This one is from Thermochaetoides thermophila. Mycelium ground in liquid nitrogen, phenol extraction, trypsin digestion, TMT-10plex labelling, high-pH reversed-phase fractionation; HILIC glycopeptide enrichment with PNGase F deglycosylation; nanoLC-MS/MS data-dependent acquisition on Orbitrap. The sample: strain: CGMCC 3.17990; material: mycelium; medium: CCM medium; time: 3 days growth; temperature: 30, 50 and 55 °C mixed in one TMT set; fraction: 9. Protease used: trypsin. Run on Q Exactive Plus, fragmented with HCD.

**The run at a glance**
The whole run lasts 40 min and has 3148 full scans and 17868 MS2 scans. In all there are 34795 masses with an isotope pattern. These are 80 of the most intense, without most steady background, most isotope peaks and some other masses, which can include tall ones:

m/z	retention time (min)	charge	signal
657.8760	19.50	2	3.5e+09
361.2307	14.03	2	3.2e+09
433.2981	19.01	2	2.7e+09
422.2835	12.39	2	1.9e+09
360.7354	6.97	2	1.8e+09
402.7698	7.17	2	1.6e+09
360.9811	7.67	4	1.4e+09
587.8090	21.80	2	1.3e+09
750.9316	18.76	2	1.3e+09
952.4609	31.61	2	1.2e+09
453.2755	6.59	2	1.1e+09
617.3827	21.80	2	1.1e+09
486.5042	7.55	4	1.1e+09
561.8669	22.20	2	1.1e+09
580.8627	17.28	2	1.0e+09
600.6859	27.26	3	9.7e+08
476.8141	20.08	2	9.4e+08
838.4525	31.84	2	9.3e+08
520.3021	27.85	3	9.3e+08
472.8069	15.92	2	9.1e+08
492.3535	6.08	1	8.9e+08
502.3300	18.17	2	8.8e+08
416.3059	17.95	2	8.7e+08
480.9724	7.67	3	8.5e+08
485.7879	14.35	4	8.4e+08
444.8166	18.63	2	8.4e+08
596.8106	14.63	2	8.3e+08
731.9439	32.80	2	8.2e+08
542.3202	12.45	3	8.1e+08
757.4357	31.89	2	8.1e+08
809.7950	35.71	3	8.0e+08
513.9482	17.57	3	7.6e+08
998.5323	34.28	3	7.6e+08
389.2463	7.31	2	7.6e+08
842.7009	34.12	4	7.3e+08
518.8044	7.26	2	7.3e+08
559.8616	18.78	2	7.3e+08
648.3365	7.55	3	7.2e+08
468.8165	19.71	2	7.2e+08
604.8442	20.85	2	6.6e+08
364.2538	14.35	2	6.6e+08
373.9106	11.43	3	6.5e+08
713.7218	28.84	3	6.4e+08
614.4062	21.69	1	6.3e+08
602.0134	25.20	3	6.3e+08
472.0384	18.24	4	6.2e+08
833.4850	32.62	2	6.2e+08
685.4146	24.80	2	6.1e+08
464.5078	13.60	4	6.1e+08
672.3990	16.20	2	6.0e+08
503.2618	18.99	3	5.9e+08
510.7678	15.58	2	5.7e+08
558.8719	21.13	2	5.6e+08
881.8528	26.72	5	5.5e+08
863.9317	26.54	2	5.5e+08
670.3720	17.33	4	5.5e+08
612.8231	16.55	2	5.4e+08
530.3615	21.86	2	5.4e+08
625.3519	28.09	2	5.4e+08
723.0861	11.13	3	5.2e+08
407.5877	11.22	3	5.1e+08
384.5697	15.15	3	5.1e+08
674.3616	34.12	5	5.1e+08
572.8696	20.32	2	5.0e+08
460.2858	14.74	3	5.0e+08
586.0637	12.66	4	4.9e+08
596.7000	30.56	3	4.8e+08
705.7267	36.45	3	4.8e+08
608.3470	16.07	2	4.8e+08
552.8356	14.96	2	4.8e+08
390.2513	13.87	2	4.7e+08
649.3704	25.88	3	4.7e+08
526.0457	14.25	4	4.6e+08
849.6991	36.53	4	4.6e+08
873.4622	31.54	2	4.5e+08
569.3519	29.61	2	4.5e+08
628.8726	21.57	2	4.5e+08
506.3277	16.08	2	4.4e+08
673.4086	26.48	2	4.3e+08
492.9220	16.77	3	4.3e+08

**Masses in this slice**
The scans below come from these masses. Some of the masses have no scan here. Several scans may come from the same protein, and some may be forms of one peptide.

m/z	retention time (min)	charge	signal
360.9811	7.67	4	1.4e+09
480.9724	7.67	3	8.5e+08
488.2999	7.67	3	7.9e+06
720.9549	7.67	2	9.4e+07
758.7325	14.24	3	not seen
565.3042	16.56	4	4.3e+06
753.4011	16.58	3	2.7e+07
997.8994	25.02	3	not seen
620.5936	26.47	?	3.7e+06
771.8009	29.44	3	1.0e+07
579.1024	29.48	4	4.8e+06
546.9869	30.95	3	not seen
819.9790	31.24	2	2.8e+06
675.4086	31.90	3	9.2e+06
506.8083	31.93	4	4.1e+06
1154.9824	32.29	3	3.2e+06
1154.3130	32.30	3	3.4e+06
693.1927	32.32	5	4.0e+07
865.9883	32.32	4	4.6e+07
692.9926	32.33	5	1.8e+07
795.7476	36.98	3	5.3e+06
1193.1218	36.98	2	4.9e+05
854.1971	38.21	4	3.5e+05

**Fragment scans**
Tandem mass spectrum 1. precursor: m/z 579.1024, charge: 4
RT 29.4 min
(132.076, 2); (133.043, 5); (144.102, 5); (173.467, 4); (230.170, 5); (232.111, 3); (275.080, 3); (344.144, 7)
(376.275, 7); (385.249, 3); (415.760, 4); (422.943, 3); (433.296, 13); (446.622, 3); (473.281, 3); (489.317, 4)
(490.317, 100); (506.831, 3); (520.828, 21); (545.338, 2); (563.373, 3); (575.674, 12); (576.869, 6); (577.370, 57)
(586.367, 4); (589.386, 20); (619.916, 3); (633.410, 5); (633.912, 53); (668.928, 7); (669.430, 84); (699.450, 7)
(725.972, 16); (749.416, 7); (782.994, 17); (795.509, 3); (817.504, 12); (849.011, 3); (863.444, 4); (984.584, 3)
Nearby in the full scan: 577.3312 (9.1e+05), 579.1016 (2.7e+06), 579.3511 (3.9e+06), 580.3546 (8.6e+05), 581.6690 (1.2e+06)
Peptide matches:
1) [TMT6plex]-GGK[TMT6plex]EPLLLALNC[Carbamidomethyl]VGGK[TMT6plex] | 99%
From: enoyl-[acyl-carrier-protein] reductase (CTHT_0013250, G0S1D9, Chaetomium thermophilum)
Peak assignments:
(132.076, 2) "?"; (133.043, 5) "C(cam) immonium"; (144.102, 5) "?"; (173.467, 4) "?"; (230.170, 5) "tag ion"; (232.111, 3) "?"; (275.080, 3) "internal NC[Carbamidomethyl]"; (344.144, 7) "?"
(376.275, 7) "y1"; (385.249, 3) "?"; (415.760, 4) "b4(2+)"; (422.943, 3) "?"; (433.296, 13) "y2"; (446.622, 3) "?"; (473.281, 3) "?"; (489.317, 4) "?"
(490.317, 100) "y3"; (506.831, 3) "?"; (520.828, 21) "b6(2+)"; (545.338, 2) "?"; (563.373, 3) "?"; (575.674, 12) "?"; (576.869, 6) "?"; (577.370, 57) "b7(2+)"
(586.367, 4) "?"; (589.386, 20) "y4"; (619.916, 3) "?"; (633.410, 5) "?"; (633.912, 53) "b8(2+)"; (668.928, 7) "?"; (669.430, 84) "b9(2+)"; (699.450, 7) "?"
(725.972, 16) "b10(2+)"; (749.416, 7) "y5"; (782.994, 17) "b11(2+)"; (795.509, 3) "?"; (817.504, 12) "?"; (849.011, 3) "?"; (863.444, 4) "?"; (984.584, 3) "?"

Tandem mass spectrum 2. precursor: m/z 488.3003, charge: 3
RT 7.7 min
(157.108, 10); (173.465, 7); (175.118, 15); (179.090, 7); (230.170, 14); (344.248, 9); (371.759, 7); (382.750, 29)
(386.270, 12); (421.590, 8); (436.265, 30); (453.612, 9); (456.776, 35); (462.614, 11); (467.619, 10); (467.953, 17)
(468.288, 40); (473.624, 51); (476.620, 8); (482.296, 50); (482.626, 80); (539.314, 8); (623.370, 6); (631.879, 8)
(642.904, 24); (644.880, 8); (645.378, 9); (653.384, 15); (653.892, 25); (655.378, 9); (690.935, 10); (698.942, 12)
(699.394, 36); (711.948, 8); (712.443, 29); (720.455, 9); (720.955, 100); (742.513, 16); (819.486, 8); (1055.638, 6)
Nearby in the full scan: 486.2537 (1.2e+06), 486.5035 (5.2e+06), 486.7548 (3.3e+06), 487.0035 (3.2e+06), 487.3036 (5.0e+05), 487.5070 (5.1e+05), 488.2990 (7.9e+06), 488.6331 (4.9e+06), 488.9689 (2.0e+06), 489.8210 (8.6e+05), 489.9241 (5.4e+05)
Peptide matches:
1) [TMT6plex]-RPTDK[TMT6plex]PLR + a sodium ion in place of a proton (+21.982 Da) (site open) | 30%
2) none of these | 70%
From: Elongation factor 1-alpha (CTHT_0012210, G0S136, Chaetomium thermophilum), if the peptide is right
Peak assignments:
(157.108, 10) "y1-H2O"; (173.465, 7) "?"; (175.118, 15) "y1"; (179.090, 7) "?"; (230.170, 14) "tag ion"; (344.248, 9) "?"; (371.759, 7) "y4(2+)"; (382.750, 29) "?"
(386.270, 12) "b1"; (421.590, 8) "?"; (436.265, 30) "?"; (453.612, 9) "?"; (456.776, 35) "?"; (462.614, 11) "?"; (467.619, 10) "?"; (467.953, 17) "?"
(468.288, 40) "?"; (473.624, 51) "?"; (476.620, 8) "?"; (482.296, 50) "parent-H2O(3+)"; (482.626, 80) "parent-NH3(3+)"; (539.314, 8) "y7(2+)"; (623.370, 6) "?"; (631.879, 8) "?"
(642.904, 24) "?"; (644.880, 8) "?"; (645.378, 9) "?"; (653.384, 15) "?"; (653.892, 25) "?"; (655.378, 9) "?"; (690.935, 10) "?"; (698.942, 12) "?"
(699.394, 36) "?"; (711.948, 8) "?"; (712.443, 29) "?"; (720.455, 9) "?"; (720.955, 100) "?"; (742.513, 16) "y4"; (819.486, 8) "?"; (1055.638, 6) "?"

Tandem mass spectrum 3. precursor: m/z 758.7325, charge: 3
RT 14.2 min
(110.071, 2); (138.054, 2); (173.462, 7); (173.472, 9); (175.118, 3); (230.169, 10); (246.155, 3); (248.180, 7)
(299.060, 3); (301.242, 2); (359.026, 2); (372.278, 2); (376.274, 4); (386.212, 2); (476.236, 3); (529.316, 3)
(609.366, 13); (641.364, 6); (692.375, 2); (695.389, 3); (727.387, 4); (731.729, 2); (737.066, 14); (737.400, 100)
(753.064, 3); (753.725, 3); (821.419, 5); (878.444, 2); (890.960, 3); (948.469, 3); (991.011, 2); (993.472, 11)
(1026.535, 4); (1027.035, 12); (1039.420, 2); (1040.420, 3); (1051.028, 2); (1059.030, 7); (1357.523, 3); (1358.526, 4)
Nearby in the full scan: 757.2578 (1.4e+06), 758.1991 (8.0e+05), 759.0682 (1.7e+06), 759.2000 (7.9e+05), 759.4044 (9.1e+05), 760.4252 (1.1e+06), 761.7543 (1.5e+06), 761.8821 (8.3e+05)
Peptide matches:
1) [TMT6plex]-GIEYEGN[Deamidated]GGSEAM[Oxidation]K[TMT6plex]K[TMT6plex] | 80%
2) none of these | 20%
From: Small glutamine-rich tetratricopeptide repeat-containing protein 2-like protein (CTHT_0031300, G0S4K2, Chaetomium thermophilum), if the peptide is right
Peak assignments:
(110.071, 2) "?"; (138.054, 2) "?"; (173.462, 7) "?"; (173.472, 9) "?"; (175.118, 3) "?"; (230.169, 10) "tag ion"; (246.155, 3) "?"; (248.180, 7) "?"
(299.060, 3) "?"; (301.242, 2) "?"; (359.026, 2) "?"; (372.278, 2) "a2"; (376.274, 4) "y1"; (386.212, 2) "?"; (476.236, 3) "?"; (529.316, 3) "b3"
(609.366, 13) "y8-CH4SO(2+)"; (641.364, 6) "y8(2+)"; (692.375, 2) "b4"; (695.389, 3) "y10-CH4SO(2+)"; (727.387, 4) "y10(2+)"; (731.729, 2) "?"; (737.066, 14) "?"; (737.400, 100) "parent-CH4SO(3+)"
(753.064, 3) "parent-NH3(3+)"; (753.725, 3) "?"; (821.419, 5) "b5"; (878.444, 2) "b6"; (890.960, 3) "?"; (948.469, 3) "?"; (991.011, 2) "?"; (993.472, 11) "b7"
(1026.535, 4) "?"; (1027.035, 12) "?"; (1039.420, 2) "?"; (1040.420, 3) "?"; (1051.028, 2) "?"; (1059.030, 7) "?"; (1357.523, 3) "?"; (1358.526, 4) "?"

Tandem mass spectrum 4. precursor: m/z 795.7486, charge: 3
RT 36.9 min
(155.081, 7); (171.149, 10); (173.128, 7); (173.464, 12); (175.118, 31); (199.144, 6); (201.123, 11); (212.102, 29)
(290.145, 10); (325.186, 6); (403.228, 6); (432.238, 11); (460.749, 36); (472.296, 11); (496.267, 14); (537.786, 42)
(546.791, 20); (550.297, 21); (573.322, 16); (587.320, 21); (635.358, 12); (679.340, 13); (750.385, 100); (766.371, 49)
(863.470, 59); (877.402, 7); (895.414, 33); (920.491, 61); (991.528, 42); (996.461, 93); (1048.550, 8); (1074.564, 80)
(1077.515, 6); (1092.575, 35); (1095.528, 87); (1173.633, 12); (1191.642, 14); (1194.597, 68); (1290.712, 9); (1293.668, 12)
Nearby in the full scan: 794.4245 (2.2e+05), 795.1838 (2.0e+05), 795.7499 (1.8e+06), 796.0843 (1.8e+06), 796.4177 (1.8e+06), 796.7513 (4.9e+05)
Peptide matches:
1) [TMT6plex]-ELYDLGATVVVTESEFLDR | 99%
From: enoyl-[acyl-carrier-protein] reductase (CTHT_0013250, G0S1D9, Chaetomium thermophilum)
Peak assignments:
(155.081, 7) "?"; (171.149, 10) "internal VV-CO"; (173.128, 7) "internal TV-CO"; (173.464, 12) "?"; (175.118, 31) "y1"; (199.144, 6) "internal VV"; (201.123, 11) "internal TV"; (212.102, 29) "?"
(290.145, 10) "y2"; (325.186, 6) "?"; (403.228, 6) "y3"; (432.238, 11) "?"; (460.749, 36) "?"; (472.296, 11) "b2"; (496.267, 14) "?"; (537.786, 42) "?"
(546.791, 20) "?"; (550.297, 21) "y4"; (573.322, 16) "?"; (587.320, 21) "?"; (635.358, 12) "b3"; (679.340, 13) "y5"; (750.385, 100) "b4"; (766.371, 49) "y6"
(863.470, 59) "b5"; (877.402, 7) "y7-H2O"; (895.414, 33) "y7"; (920.491, 61) "b6"; (991.528, 42) "b7"; (996.461, 93) "y8"; (1048.550, 8) "?"; (1074.564, 80) "b8-H2O"
(1077.515, 6) "y9-H2O"; (1092.575, 35) "b8"; (1095.528, 87) "y9"; (1173.633, 12) "b9-H2O"; (1191.642, 14) "b9"; (1194.597, 68) "y10"; (1290.712, 9) "b10"; (1293.668, 12) "y11"

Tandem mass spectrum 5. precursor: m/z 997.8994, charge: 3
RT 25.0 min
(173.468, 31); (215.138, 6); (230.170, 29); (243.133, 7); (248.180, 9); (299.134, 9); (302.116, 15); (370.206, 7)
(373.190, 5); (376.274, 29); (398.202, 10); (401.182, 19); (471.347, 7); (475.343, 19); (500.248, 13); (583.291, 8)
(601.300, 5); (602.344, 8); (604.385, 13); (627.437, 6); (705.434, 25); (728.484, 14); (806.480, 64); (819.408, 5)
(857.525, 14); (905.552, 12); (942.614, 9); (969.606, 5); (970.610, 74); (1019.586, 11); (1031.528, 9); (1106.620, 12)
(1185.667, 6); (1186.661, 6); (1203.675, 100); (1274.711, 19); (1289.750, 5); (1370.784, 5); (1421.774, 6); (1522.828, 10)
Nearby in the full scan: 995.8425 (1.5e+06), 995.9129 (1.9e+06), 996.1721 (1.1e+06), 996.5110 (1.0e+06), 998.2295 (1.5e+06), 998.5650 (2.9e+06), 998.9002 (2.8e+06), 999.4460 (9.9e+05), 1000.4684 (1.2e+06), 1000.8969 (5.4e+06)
Peptide matches:
1) IETGVLK[TMT6plex]PGM[Oxidation]VVTFAPSNVTTEVK[TMT6plex] | 95%
From: Elongation factor 1-alpha (CTHT_0012210, G0S136, Chaetomium thermophilum)
Peak assignments:
(173.468, 31) "?"; (215.138, 6) "a2"; (230.170, 29) "tag ion"; (243.133, 7) "b2"; (248.180, 9) "?"; (299.134, 9) "internal PSN"; (302.116, 15) "internal PGM[Oxidation]"; (370.206, 7) "?"
(373.190, 5) "?"; (376.274, 29) "y1"; (398.202, 10) "internal PSNV"; (401.182, 19) "internal PGM[Oxidation]V"; (471.347, 7) "internal LK[TMT6plex]"; (475.343, 19) "y2"; (500.248, 13) "internal PGM[Oxidation]VV"; (583.291, 8) "?"
(601.300, 5) "internal PGM[Oxidation]VVT"; (602.344, 8) "y9(2+)"; (604.385, 13) "y3"; (627.437, 6) "internal GVLK[TMT6plex]"; (705.434, 25) "y4"; (728.484, 14) "?"; (806.480, 64) "y5"; (819.408, 5) "?"
(857.525, 14) "?"; (905.552, 12) "y6"; (942.614, 9) "a7"; (969.606, 5) "?"; (970.610, 74) "b7"; (1019.586, 11) "y7"; (1031.528, 9) "?"; (1106.620, 12) "y8"
(1185.667, 6) "y9-H2O"; (1186.661, 6) "y9-H2O+i"; (1203.675, 100) "y9"; (1274.711, 19) "y10"; (1289.750, 5) "?"; (1370.784, 5) "b11"; (1421.774, 6) "y11"; (1522.828, 10) "y12"

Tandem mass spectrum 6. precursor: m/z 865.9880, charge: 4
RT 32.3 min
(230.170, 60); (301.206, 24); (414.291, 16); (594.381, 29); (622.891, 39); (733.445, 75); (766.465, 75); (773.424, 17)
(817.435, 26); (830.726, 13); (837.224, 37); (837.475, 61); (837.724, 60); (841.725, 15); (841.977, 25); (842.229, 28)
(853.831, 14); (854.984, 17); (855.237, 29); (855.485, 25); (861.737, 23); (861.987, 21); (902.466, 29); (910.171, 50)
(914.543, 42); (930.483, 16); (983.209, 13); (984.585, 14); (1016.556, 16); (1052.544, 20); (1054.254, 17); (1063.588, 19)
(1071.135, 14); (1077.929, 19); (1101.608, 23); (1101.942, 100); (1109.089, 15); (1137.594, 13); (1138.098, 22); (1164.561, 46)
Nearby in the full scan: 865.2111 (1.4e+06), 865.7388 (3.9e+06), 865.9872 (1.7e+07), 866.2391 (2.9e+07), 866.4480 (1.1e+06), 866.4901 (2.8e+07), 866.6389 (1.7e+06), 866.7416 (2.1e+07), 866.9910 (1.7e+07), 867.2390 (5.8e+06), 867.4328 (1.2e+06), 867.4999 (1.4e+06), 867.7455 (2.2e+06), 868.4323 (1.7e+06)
Peptide matches:
1) [TMT6plex]-ALTEEEFDTLVRPELMIGPK[TMT6plex]PYK[TMT6plex]P | 90%
From: fumarate hydratase (CTHT_0012530, G0S168, Chaetomium thermophilum)
Peak assignments:
(230.170, 60) "tag ion"; (301.206, 24) "b1"; (414.291, 16) "b2"; (594.381, 29) "y6(2+)"; (622.891, 39) "y7(2+)"; (733.445, 75) "y4"; (766.465, 75) "y16(3+)"; (773.424, 17) "b5"
(817.435, 26) "b12(2+)"; (830.726, 13) "?"; (837.224, 37) "?"; (837.475, 61) "?"; (837.724, 60) "?"; (841.725, 15) "?"; (841.977, 25) "?"; (842.229, 28) "?"
(853.831, 14) "y18(3+)"; (854.984, 17) "?"; (855.237, 29) "?"; (855.485, 25) "?"; (861.737, 23) "parent-NH3(4+)"; (861.987, 21) "parent-NH3(4+)+i"; (902.466, 29) "b6"; (910.171, 50) "b20(3+)"
(914.543, 42) "y12(2+)"; (930.483, 16) "b14(2+)"; (983.209, 13) "?"; (984.585, 14) "?"; (1016.556, 16) "y22(3+)"; (1052.544, 20) "b16(2+)"; (1054.254, 17) "y23(3+)"; (1063.588, 19) "?"
(1071.135, 14) "?"; (1077.929, 19) "?"; (1101.608, 23) "?"; (1101.942, 100) "?"; (1109.089, 15) "b17(2+)"; (1137.594, 13) "b18(2+)"; (1138.098, 22) "b18(2+)+i"; (1164.561, 46) "b8"

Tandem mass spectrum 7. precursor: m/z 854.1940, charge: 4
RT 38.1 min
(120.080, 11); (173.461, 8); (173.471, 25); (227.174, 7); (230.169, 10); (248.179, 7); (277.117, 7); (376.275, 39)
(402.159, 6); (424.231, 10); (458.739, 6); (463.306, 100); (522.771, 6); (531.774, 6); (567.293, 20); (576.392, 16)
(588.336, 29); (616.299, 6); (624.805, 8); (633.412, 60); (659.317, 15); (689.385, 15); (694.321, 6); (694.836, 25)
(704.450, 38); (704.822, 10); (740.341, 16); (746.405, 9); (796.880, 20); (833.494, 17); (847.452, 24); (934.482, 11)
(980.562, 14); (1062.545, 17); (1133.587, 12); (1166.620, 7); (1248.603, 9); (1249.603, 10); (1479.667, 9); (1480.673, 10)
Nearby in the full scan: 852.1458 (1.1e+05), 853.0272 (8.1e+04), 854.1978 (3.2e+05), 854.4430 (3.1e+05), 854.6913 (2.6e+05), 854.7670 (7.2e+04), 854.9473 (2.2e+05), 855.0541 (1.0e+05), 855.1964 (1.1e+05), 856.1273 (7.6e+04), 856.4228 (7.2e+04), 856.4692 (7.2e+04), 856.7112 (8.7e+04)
Peptide matches:
1) [TMT6plex]-NMITGTSQADC[Carbamidomethyl]AILIIASGTGEFEAGISK[TMT6plex] | 99%
From: Elongation factor 1-alpha (CTHT_0012210, G0S136, Chaetomium thermophilum)
Peak assignments:
(120.080, 11) "F immonium"; (173.461, 8) "?"; (173.471, 25) "?"; (227.174, 7) "internal IL"; (230.169, 10) "tag ion"; (248.179, 7) "?"; (277.117, 7) "internal EF"; (376.275, 39) "y1"
(402.159, 6) "internal SQAD"; (424.231, 10) "?"; (458.739, 6) "?"; (463.306, 100) "y2"; (522.771, 6) "?"; (531.774, 6) "?"; (567.293, 20) "?"; (576.392, 16) "y3"
(588.336, 29) "b3"; (616.299, 6) "?"; (624.805, 8) "?"; (633.412, 60) "y4"; (659.317, 15) "?"; (689.385, 15) "b4"; (694.321, 6) "?"; (694.836, 25) "?"
(704.450, 38) "y5"; (704.822, 10) "?"; (740.341, 16) "?"; (746.405, 9) "b5"; (796.880, 20) "?"; (833.494, 17) "y6"; (847.452, 24) "b6"; (934.482, 11) "b7"
(980.562, 14) "y7"; (1062.545, 17) "b8"; (1133.587, 12) "b9"; (1166.620, 7) "y9"; (1248.603, 9) "b10"; (1249.603, 10) "b10+i"; (1479.667, 9) "b12"; (1480.673, 10) "b12+i"

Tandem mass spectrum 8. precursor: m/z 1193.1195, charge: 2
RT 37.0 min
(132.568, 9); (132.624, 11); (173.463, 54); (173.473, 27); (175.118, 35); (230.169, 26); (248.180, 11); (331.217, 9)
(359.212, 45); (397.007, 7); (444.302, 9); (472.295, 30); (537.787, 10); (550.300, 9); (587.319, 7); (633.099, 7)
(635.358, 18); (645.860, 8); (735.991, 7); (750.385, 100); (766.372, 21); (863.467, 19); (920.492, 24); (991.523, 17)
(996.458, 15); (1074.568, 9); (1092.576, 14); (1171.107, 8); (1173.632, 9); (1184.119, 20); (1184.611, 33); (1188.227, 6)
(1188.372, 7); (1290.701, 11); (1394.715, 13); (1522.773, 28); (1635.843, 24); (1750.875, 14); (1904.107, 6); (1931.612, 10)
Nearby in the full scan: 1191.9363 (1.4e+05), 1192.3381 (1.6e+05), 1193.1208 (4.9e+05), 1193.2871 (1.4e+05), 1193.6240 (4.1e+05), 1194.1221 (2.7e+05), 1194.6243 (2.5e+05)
Same neutral mass as scan 4, at another charge and at about the same time. The peaks in common include that scan's b6, b7, b8, b10, y1, y4, y6 and y8.
Peptide matches:
1) [TMT6plex]-ELYDLGATVVVTESEFLDR | 99%
From: enoyl-[acyl-carrier-protein] reductase (CTHT_0013250, G0S1D9, Chaetomium thermophilum)
Peak assignments:
(132.568, 9) "?"; (132.624, 11) "?"; (173.463, 54) "?"; (173.473, 27) "?"; (175.118, 35) "y1"; (230.169, 26) "tag ion"; (248.180, 11) "?"; (331.217, 9) "a1"
(359.212, 45) "b1"; (397.007, 7) "?"; (444.302, 9) "a2"; (472.295, 30) "b2"; (537.787, 10) "?"; (550.300, 9) "y4"; (587.319, 7) "?"; (633.099, 7) "?"
(635.358, 18) "b3"; (645.860, 8) "?"; (735.991, 7) "?"; (750.385, 100) "b4"; (766.372, 21) "y6"; (863.467, 19) "b5"; (920.492, 24) "b6"; (991.523, 17) "b7"
(996.458, 15) "y8"; (1074.568, 9) "b8-H2O"; (1092.576, 14) "b8"; (1171.107, 8) "?"; (1173.632, 9) "b9-H2O"; (1184.119, 20) "parent-H2O(2+)"; (1184.611, 33) "parent-NH3(2+)"; (1188.227, 6) "?"
(1188.372, 7) "?"; (1290.701, 11) "b10"; (1394.715, 13) "y12"; (1522.773, 28) "y14"; (1635.843, 24) "y15"; (1750.875, 14) "y16"; (1904.107, 6) "?"; (1931.612, 10) "?"

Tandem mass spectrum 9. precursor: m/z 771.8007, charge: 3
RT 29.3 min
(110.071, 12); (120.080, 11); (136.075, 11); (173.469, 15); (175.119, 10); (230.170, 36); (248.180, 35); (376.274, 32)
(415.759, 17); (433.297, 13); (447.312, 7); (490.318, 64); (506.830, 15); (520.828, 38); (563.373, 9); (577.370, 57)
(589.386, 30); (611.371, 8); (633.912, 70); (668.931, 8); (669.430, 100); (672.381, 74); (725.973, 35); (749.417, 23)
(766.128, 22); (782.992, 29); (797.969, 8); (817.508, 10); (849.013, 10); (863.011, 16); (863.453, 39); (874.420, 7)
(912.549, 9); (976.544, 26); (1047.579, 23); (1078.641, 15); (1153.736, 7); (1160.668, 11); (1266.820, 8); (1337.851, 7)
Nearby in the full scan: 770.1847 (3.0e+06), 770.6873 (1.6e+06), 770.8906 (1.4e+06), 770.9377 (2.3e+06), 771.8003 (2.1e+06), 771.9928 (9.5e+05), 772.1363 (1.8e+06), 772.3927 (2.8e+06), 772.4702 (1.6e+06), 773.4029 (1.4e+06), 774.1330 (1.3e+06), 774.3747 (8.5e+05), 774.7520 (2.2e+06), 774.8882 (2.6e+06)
Same neutral mass as scan 1, in a different charge state and at about the same time. The peaks in common include scan 1's b9(2+), b10(2+), b11(2+), y1, y2, y3, y4 and y5.
Peptide matches:
1) [TMT6plex]-GGK[TMT6plex]EPLLLALNC[Carbamidomethyl]VGGK[TMT6plex] | 99%
From: enoyl-[acyl-carrier-protein] reductase (CTHT_0013250, G0S1D9, Chaetomium thermophilum)
Peak assignments:
(110.071, 12) "?"; (120.080, 11) "?"; (136.075, 11) "?"; (173.469, 15) "?"; (175.119, 10) "?"; (230.170, 36) "tag ion"; (248.180, 35) "?"; (376.274, 32) "y1"
(415.759, 17) "b4(2+)"; (433.297, 13) "y2"; (447.312, 7) "?"; (490.318, 64) "y3"; (506.830, 15) "?"; (520.828, 38) "b6(2+)"; (563.373, 9) "?"; (577.370, 57) "b7(2+)"
(589.386, 30) "y4"; (611.371, 8) "?"; (633.912, 70) "b8(2+)"; (668.931, 8) "?"; (669.430, 100) "b9(2+)"; (672.381, 74) "?"; (725.973, 35) "b10(2+)"; (749.417, 23) "y5"
(766.128, 22) "parent-NH3(3+)"; (782.992, 29) "b11(2+)"; (797.969, 8) "y13-H2O(2+)"; (817.508, 10) "?"; (849.013, 10) "?"; (863.011, 16) "b12(2+)"; (863.453, 39) "y6"; (874.420, 7) "?"
(912.549, 9) "b13(2+)"; (976.544, 26) "y7"; (1047.579, 23) "y8"; (1078.641, 15) "?"; (1153.736, 7) "b7"; (1160.668, 11) "y9"; (1266.820, 8) "b8"; (1337.851, 7) "b9"

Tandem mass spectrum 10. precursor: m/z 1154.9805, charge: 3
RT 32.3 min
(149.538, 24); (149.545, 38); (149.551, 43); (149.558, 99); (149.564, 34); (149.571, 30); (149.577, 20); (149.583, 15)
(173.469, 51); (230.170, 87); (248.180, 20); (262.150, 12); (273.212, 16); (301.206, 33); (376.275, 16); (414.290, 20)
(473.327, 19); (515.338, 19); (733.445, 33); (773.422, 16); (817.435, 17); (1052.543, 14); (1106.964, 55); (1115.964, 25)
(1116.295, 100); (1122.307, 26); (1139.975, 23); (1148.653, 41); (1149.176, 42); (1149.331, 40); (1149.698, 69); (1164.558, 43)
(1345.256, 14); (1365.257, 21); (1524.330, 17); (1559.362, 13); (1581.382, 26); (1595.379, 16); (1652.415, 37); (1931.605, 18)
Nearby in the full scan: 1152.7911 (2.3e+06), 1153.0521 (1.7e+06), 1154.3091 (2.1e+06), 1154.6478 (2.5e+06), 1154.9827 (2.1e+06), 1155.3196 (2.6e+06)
Peptide matches:
1) [TMT6plex]-ALTEEEFDTLVRPELMIGPK[TMT6plex]PYK[TMT6plex]P picked at isotope +2 | 90%
From: fumarate hydratase (CTHT_0012530, G0S168, Chaetomium thermophilum)
Peak assignments:
(149.538, 24) "?"; (149.545, 38) "?"; (149.551, 43) "?"; (149.558, 99) "?"; (149.564, 34) "?"; (149.571, 30) "?"; (149.577, 20) "?"; (149.583, 15) "?"
(173.469, 51) "?"; (230.170, 87) "tag ion"; (248.180, 20) "?"; (262.150, 12) "?"; (273.212, 16) "a1"; (301.206, 33) "b1"; (376.275, 16) "?"; (414.290, 20) "b2"
(473.327, 19) "y2"; (515.338, 19) "b3"; (733.445, 33) "y4"; (773.422, 16) "b5"; (817.435, 17) "b12(2+)"; (1052.543, 14) "b16(2+)"; (1106.964, 55) "?"; (1115.964, 25) "?"
(1116.295, 100) "?"; (1122.307, 26) "?"; (1139.975, 23) "?"; (1148.653, 41) "?"; (1149.176, 42) "?"; (1149.331, 40) "?"; (1149.698, 69) "?"; (1164.558, 43) "b8"
(1345.256, 14) "?"; (1365.257, 21) "?"; (1524.330, 17) "y22(2+)"; (1559.362, 13) "?"; (1581.382, 26) "?"; (1595.379, 16) "?"; (1652.415, 37) "?"; (1931.605, 18) "?"

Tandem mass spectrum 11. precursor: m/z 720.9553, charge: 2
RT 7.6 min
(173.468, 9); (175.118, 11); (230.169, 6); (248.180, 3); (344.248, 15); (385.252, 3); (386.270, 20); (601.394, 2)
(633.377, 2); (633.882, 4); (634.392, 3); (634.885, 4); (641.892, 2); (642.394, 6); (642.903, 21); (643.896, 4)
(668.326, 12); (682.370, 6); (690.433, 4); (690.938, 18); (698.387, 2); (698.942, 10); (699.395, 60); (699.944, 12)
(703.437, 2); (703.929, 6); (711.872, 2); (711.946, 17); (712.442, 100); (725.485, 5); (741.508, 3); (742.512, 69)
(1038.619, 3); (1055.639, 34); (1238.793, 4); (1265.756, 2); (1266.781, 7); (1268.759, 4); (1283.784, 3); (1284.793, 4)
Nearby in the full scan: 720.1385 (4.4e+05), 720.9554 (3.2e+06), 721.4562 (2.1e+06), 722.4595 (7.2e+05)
Peptide matches:
1) [TMT6plex]-RPTDK[TMT6plex]PLR | 90%
From: Elongation factor 1-alpha (CTHT_0012210, G0S136, Chaetomium thermophilum)
Peak assignments:
(173.468, 9) "?"; (175.118, 11) "y1"; (230.169, 6) "tag ion"; (248.180, 3) "?"; (344.248, 15) "?"; (385.252, 3) "y3"; (386.270, 20) "b1"; (601.394, 2) "?"
(633.377, 2) "?"; (633.882, 4) "?"; (634.392, 3) "?"; (634.885, 4) "?"; (641.892, 2) "?"; (642.394, 6) "?"; (642.903, 21) "?"; (643.896, 4) "?"
(668.326, 12) "?"; (682.370, 6) "b4-NH3"; (690.433, 4) "?"; (690.938, 18) "?"; (698.387, 2) "?"; (698.942, 10) "?"; (699.395, 60) "b4"; (699.944, 12) "?"
(703.437, 2) "?"; (703.929, 6) "?"; (711.872, 2) "?"; (711.946, 17) "parent-H2O(2+)"; (712.442, 100) "parent-NH3(2+)"; (725.485, 5) "y4-NH3"; (741.508, 3) "?"; (742.512, 69) "y4"
(1038.619, 3) "y7-NH3"; (1055.639, 34) "y7"; (1238.793, 4) "a7"; (1265.756, 2) "?"; (1266.781, 7) "b7"; (1268.759, 4) "?"; (1283.784, 3) "?"; (1284.793, 4) "?"

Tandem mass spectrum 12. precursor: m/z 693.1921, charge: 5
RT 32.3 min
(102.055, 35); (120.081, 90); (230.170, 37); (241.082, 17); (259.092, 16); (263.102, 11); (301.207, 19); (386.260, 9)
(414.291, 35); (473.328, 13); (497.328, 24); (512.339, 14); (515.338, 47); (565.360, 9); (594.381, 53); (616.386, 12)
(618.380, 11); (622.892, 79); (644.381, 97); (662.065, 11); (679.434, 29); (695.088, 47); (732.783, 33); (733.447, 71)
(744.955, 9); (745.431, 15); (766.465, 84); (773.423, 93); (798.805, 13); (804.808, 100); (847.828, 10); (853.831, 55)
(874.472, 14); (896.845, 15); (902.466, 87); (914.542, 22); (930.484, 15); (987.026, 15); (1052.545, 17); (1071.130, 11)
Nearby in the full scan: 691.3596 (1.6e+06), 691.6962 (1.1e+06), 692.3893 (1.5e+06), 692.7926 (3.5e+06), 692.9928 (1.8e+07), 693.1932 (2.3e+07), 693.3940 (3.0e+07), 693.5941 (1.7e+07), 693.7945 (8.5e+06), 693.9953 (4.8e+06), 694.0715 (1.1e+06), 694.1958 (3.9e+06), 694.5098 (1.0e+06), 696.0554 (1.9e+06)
Peptide matches:
1) [TMT6plex]-ALTEEEFDTLVRPELMIGPK[TMT6plex]PYK[TMT6plex]P picked at isotope +1 | 99%
From: fumarate hydratase (CTHT_0012530, G0S168, Chaetomium thermophilum)
Peak assignments:
(102.055, 35) "E immonium"; (120.081, 90) "F immonium"; (230.170, 37) "tag ion"; (241.082, 17) "internal EE-H2O"; (259.092, 16) "internal EE"; (263.102, 11) "internal FD"; (301.207, 19) "b1"; (386.260, 9) "?"
(414.291, 35) "b2"; (473.328, 13) "y2"; (497.328, 24) "b3-H2O"; (512.339, 14) "internal GPK[TMT6plex]"; (515.338, 47) "b3"; (565.360, 9) "?"; (594.381, 53) "y6(2+)"; (616.386, 12) "a4"
(618.380, 11) "y3-H2O"; (622.892, 79) "y7(2+)"; (644.381, 97) "b4"; (662.065, 11) "y13(3+)"; (679.434, 29) "y8(2+)"; (695.088, 47) "y14(3+)"; (732.783, 33) "y15(3+)"; (733.447, 71) "y4"
(744.955, 9) "y9(2+)"; (745.431, 15) "a5"; (766.465, 84) "y16(3+)"; (773.423, 93) "b5"; (798.805, 13) "?"; (804.808, 100) "y17(3+)"; (847.828, 10) "?"; (853.831, 55) "y18(3+)"
(874.472, 14) "a6"; (896.845, 15) "y19(3+)"; (902.466, 87) "b6"; (914.542, 22) "y12(2+)"; (930.484, 15) "b14(2+)"; (987.026, 15) "b15(2+)"; (1052.545, 17) "b16(2+)"; (1071.130, 11) "?"

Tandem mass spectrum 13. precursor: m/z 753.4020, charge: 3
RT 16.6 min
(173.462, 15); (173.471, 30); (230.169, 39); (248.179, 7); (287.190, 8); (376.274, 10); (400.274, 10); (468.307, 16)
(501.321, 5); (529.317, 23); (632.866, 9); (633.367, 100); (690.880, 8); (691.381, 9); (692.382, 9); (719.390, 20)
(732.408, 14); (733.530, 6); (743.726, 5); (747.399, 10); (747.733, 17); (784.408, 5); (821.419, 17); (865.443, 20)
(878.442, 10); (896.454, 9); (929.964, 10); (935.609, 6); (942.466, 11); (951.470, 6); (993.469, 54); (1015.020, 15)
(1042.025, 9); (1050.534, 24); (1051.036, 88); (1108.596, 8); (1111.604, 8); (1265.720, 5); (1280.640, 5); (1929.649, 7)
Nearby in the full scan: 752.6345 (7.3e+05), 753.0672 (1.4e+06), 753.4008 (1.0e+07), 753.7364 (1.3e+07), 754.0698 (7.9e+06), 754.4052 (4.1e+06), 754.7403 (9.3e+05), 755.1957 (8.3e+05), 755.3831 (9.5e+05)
Peptide matches:
1) [TMT6plex]-GIEYEGN[Deamidated]GGSEAMK[TMT6plex]K[TMT6plex] | 99%
From: Small glutamine-rich tetratricopeptide repeat-containing protein 2-like protein (CTHT_0031300, G0S4K2, Chaetomium thermophilum)
Peak assignments:
(173.462, 15) "?"; (173.471, 30) "?"; (230.169, 39) "tag ion"; (248.179, 7) "?"; (287.190, 8) "b1"; (376.274, 10) "y1"; (400.274, 10) "b2"; (468.307, 16) "y4(2+)"
(501.321, 5) "a3"; (529.317, 23) "b3"; (632.866, 9) "?"; (633.367, 100) "y8(2+)"; (690.880, 8) "y9(2+)"; (691.381, 9) "y9(2+)+i"; (692.382, 9) "b4"; (719.390, 20) "y10(2+)"
(732.408, 14) "?"; (733.530, 6) "y2"; (743.726, 5) "?"; (747.399, 10) "parent-H2O(3+)"; (747.733, 17) "parent-H2O(3+)+i"; (784.408, 5) "?"; (821.419, 17) "b5"; (865.443, 20) "y12(2+)"
(878.442, 10) "b6"; (896.454, 9) "?"; (929.964, 10) "y13(2+)"; (935.609, 6) "y4"; (942.466, 11) "?"; (951.470, 6) "?"; (993.469, 54) "b7"; (1015.020, 15) "?"
(1042.025, 9) "?"; (1050.534, 24) "?"; (1051.036, 88) "?"; (1108.596, 8) "?"; (1111.604, 8) "?"; (1265.720, 5) "y8"; (1280.640, 5) "?"; (1929.649, 7) "?"

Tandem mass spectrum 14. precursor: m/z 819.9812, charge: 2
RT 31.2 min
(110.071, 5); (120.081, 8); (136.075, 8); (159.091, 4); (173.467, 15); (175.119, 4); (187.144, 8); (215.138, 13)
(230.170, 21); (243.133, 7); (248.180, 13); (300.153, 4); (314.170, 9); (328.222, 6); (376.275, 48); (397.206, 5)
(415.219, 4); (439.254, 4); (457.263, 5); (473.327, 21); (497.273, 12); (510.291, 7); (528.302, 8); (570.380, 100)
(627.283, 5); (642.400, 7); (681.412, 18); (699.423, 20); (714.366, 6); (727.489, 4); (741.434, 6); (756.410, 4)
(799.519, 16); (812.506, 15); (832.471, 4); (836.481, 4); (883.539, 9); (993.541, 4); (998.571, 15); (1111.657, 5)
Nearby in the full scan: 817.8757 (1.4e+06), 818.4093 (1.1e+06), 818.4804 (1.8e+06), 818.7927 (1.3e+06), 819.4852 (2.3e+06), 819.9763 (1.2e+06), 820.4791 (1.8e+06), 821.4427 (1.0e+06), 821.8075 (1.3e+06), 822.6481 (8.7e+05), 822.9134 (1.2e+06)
Peptide matches:
1) TLLEAIDAIEPPK[TMT6plex] | 99%
From: Elongation factor 1-alpha (CTHT_0012210, G0S136, Chaetomium thermophilum)
Peak assignments:
(110.071, 5) "?"; (120.081, 8) "?"; (136.075, 8) "?"; (159.091, 4) "?"; (173.467, 15) "?"; (175.119, 4) "?"; (187.144, 8) "a2"; (215.138, 13) "b2"
(230.170, 21) "tag ion"; (243.133, 7) "internal LE"; (248.180, 13) "?"; (300.153, 4) "internal AID"; (314.170, 9) "internal LEA"; (328.222, 6) "b3"; (376.275, 48) "y1"; (397.206, 5) "?"
(415.219, 4) "?"; (439.254, 4) "b4-H2O"; (457.263, 5) "b4"; (473.327, 21) "y2"; (497.273, 12) "?"; (510.291, 7) "b5-H2O"; (528.302, 8) "b5"; (570.380, 100) "y3"
(627.283, 5) "?"; (642.400, 7) "?"; (681.412, 18) "y4-H2O"; (699.423, 20) "y4"; (714.366, 6) "?"; (727.489, 4) "?"; (741.434, 6) "?"; (756.410, 4) "b7"
(799.519, 16) "?"; (812.506, 15) "y5"; (832.471, 4) "?"; (836.481, 4) "?"; (883.539, 9) "y6"; (993.541, 4) "?"; (998.571, 15) "y7"; (1111.657, 5) "y8"

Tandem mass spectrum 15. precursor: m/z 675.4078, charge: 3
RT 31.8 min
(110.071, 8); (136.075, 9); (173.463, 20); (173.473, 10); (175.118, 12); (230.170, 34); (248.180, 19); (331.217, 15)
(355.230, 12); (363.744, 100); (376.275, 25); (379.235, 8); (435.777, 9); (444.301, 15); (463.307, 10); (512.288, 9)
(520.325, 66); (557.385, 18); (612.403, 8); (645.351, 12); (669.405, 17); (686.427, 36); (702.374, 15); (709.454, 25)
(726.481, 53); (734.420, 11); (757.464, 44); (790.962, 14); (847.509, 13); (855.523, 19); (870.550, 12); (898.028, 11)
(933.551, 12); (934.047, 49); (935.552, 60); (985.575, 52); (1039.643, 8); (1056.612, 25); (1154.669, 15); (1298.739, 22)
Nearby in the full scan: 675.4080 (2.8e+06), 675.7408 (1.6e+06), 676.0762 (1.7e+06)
Peptide matches:
1) [TMT6plex]-TLLEAIDAIEPPK[TMT6plex]R | 99%
From: Elongation factor 1-alpha (CTHT_0012210, G0S136, Chaetomium thermophilum)
Peak assignments:
(110.071, 8) "?"; (136.075, 9) "?"; (173.463, 20) "?"; (173.473, 10) "?"; (175.118, 12) "y1"; (230.170, 34) "tag ion"; (248.180, 19) "?"; (331.217, 15) "b1"
(355.230, 12) "y4-NH3(2+)"; (363.744, 100) "y4(2+)"; (376.275, 25) "?"; (379.235, 8) "?"; (435.777, 9) "?"; (444.301, 15) "b2"; (463.307, 10) "?"; (512.288, 9) "?"
(520.325, 66) "y7(2+)"; (557.385, 18) "b3"; (612.403, 8) "y3-NH3"; (645.351, 12) "?"; (669.405, 17) "parent-H2O(3+)"; (686.427, 36) "b4"; (702.374, 15) "?"; (709.454, 25) "y4-NH3"
(726.481, 53) "y4"; (734.420, 11) "y11(2+)"; (757.464, 44) "b5"; (790.962, 14) "y12(2+)"; (847.509, 13) "y13(2+)"; (855.523, 19) "y5"; (870.550, 12) "b6"; (898.028, 11) "?"
(933.551, 12) "?"; (934.047, 49) "?"; (935.552, 60) "?"; (985.575, 52) "b7"; (1039.643, 8) "y7"; (1056.612, 25) "b8"; (1154.669, 15) "y8"; (1298.739, 22) "b10"

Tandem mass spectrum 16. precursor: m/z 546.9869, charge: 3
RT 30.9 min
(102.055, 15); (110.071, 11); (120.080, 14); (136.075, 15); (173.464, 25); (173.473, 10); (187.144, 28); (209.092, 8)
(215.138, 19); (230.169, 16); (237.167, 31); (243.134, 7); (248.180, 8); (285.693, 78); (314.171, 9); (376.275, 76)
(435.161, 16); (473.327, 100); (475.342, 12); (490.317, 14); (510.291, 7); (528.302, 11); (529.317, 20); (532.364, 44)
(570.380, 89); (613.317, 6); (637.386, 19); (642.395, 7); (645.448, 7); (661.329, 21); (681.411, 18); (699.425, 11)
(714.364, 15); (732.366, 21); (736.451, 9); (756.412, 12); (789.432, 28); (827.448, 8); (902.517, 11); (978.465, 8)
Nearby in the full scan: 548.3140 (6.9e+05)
Same neutral mass as scan 14, in a different charge state and at about the same time. Shared peaks include scan 14's b2, b5, b7, y1, y2, y3 and y4.
Peptide matches:
1) TLLEAIDAIEPPK[TMT6plex] | 99%
From: Elongation factor 1-alpha (CTHT_0012210, G0S136, Chaetomium thermophilum)
Peak assignments:
(102.055, 15) "E immonium"; (110.071, 11) "?"; (120.080, 14) "?"; (136.075, 15) "?"; (173.464, 25) "?"; (173.473, 10) "?"; (187.144, 28) "a2"; (209.092, 8) "?"
(215.138, 19) "b2"; (230.169, 16) "tag ion"; (237.167, 31) "y2(2+)"; (243.134, 7) "internal LE"; (248.180, 8) "?"; (285.693, 78) "y3(2+)"; (314.171, 9) "internal LEA"; (376.275, 76) "y1"
(435.161, 16) "?"; (473.327, 100) "y2"; (475.342, 12) "?"; (490.317, 14) "?"; (510.291, 7) "b5-H2O"; (528.302, 11) "b5"; (529.317, 20) "?"; (532.364, 44) "?"
(570.380, 89) "y3"; (613.317, 6) "?"; (637.386, 19) "?"; (642.395, 7) "?"; (645.448, 7) "?"; (661.329, 21) "?"; (681.411, 18) "y4-H2O"; (699.425, 11) "y4"
(714.364, 15) "?"; (732.366, 21) "?"; (736.451, 9) "?"; (756.412, 12) "b7"; (789.432, 28) "?"; (827.448, 8) "b8"; (902.517, 11) "?"; (978.465, 8) "?"

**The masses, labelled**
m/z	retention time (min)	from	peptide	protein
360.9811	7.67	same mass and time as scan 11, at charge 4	[TMT6plex]-RPTDK[TMT6plex]PLR	Elongation factor 1-alpha (G0S136)
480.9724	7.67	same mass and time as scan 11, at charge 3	[TMT6plex]-RPTDK[TMT6plex]PLR	Elongation factor 1-alpha (G0S136)
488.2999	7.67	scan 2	[TMT6plex]-RPTDK[TMT6plex]PLR + a sodium ion in place of a proton (+21.982 Da) (site open) (only a guess)	Elongation factor 1-alpha (G0S136), if the peptide is right
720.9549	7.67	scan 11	[TMT6plex]-RPTDK[TMT6plex]PLR	Elongation factor 1-alpha (G0S136)
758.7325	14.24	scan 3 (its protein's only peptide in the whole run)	[TMT6plex]-GIEYEGN[Deamidated]GGSEAM[Oxidation]K[TMT6plex]K[TMT6plex] (uncertain)	Small glutamine-rich tetratricopeptide repeat-containing protein 2-like protein (G0S4K2), if the peptide is right (rests on one peptide)
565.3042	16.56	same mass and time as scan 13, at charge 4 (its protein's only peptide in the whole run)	[TMT6plex]-GIEYEGN[Deamidated]GGSEAMK[TMT6plex]K[TMT6plex]	Small glutamine-rich tetratricopeptide repeat-containing protein 2-like protein (G0S4K2) (rests on one peptide)
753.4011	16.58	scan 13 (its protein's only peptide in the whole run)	[TMT6plex]-GIEYEGN[Deamidated]GGSEAMK[TMT6plex]K[TMT6plex]	Small glutamine-rich tetratricopeptide repeat-containing protein 2-like protein (G0S4K2) (rests on one peptide)
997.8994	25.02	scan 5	IETGVLK[TMT6plex]PGM[Oxidation]VVTFAPSNVTTEVK[TMT6plex]	Elongation factor 1-alpha (G0S136)
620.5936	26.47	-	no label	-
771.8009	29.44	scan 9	[TMT6plex]-GGK[TMT6plex]EPLLLALNC[Carbamidomethyl]VGGK[TMT6plex]	enoyl-[acyl-carrier-protein] reductase (G0S1D9)
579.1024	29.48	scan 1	[TMT6plex]-GGK[TMT6plex]EPLLLALNC[Carbamidomethyl]VGGK[TMT6plex]	enoyl-[acyl-carrier-protein] reductase (G0S1D9)
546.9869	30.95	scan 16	TLLEAIDAIEPPK[TMT6plex]	Elongation factor 1-alpha (G0S136)
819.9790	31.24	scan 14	TLLEAIDAIEPPK[TMT6plex]	Elongation factor 1-alpha (G0S136)
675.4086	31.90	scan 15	[TMT6plex]-TLLEAIDAIEPPK[TMT6plex]R	Elongation factor 1-alpha (G0S136)
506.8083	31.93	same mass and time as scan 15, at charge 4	[TMT6plex]-TLLEAIDAIEPPK[TMT6plex]R	Elongation factor 1-alpha (G0S136)
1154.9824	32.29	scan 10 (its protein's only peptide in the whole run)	[TMT6plex]-ALTEEEFDTLVRPELMIGPK[TMT6plex]PYK[TMT6plex]P picked at isotope +2	fumarate hydratase (G0S168) (rests on one peptide)
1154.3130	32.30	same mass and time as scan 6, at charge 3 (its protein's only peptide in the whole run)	[TMT6plex]-ALTEEEFDTLVRPELMIGPK[TMT6plex]PYK[TMT6plex]P	fumarate hydratase (G0S168) (rests on one peptide)
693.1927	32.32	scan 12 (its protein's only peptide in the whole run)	[TMT6plex]-ALTEEEFDTLVRPELMIGPK[TMT6plex]PYK[TMT6plex]P picked at isotope +1	fumarate hydratase (G0S168) (rests on one peptide)
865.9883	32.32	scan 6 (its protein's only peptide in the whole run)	[TMT6plex]-ALTEEEFDTLVRPELMIGPK[TMT6plex]PYK[TMT6plex]P	fumarate hydratase (G0S168) (rests on one peptide)
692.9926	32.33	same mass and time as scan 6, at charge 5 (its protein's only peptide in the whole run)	[TMT6plex]-ALTEEEFDTLVRPELMIGPK[TMT6plex]PYK[TMT6plex]P	fumarate hydratase (G0S168) (rests on one peptide)
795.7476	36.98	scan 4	[TMT6plex]-ELYDLGATVVVTESEFLDR	enoyl-[acyl-carrier-protein] reductase (G0S1D9)
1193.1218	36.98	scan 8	[TMT6plex]-ELYDLGATVVVTESEFLDR	enoyl-[acyl-carrier-protein] reductase (G0S1D9)
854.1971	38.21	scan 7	[TMT6plex]-NMITGTSQADC[Carbamidomethyl]AILIIASGTGEFEAGISK[TMT6plex]	Elongation factor 1-alpha (G0S136)

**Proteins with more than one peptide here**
- Scans 1, 4, 8 and 9: 2 peptides of enoyl-[acyl-carrier-protein] reductase (CTHT_0013250, G0S1D9, Chaetomium thermophilum). These scans cover residues 279-297 and 310-325 of its 439 residues.
- Scans 5, 7, 11, 14, 15 and 16: 5 peptides of Elongation factor 1-alpha (CTHT_0012210, G0S136, Chaetomium thermophilum). These scans cover residues 102-130, 226-246 and 266-289 of its 460 residues. Scan 2 may belong here too.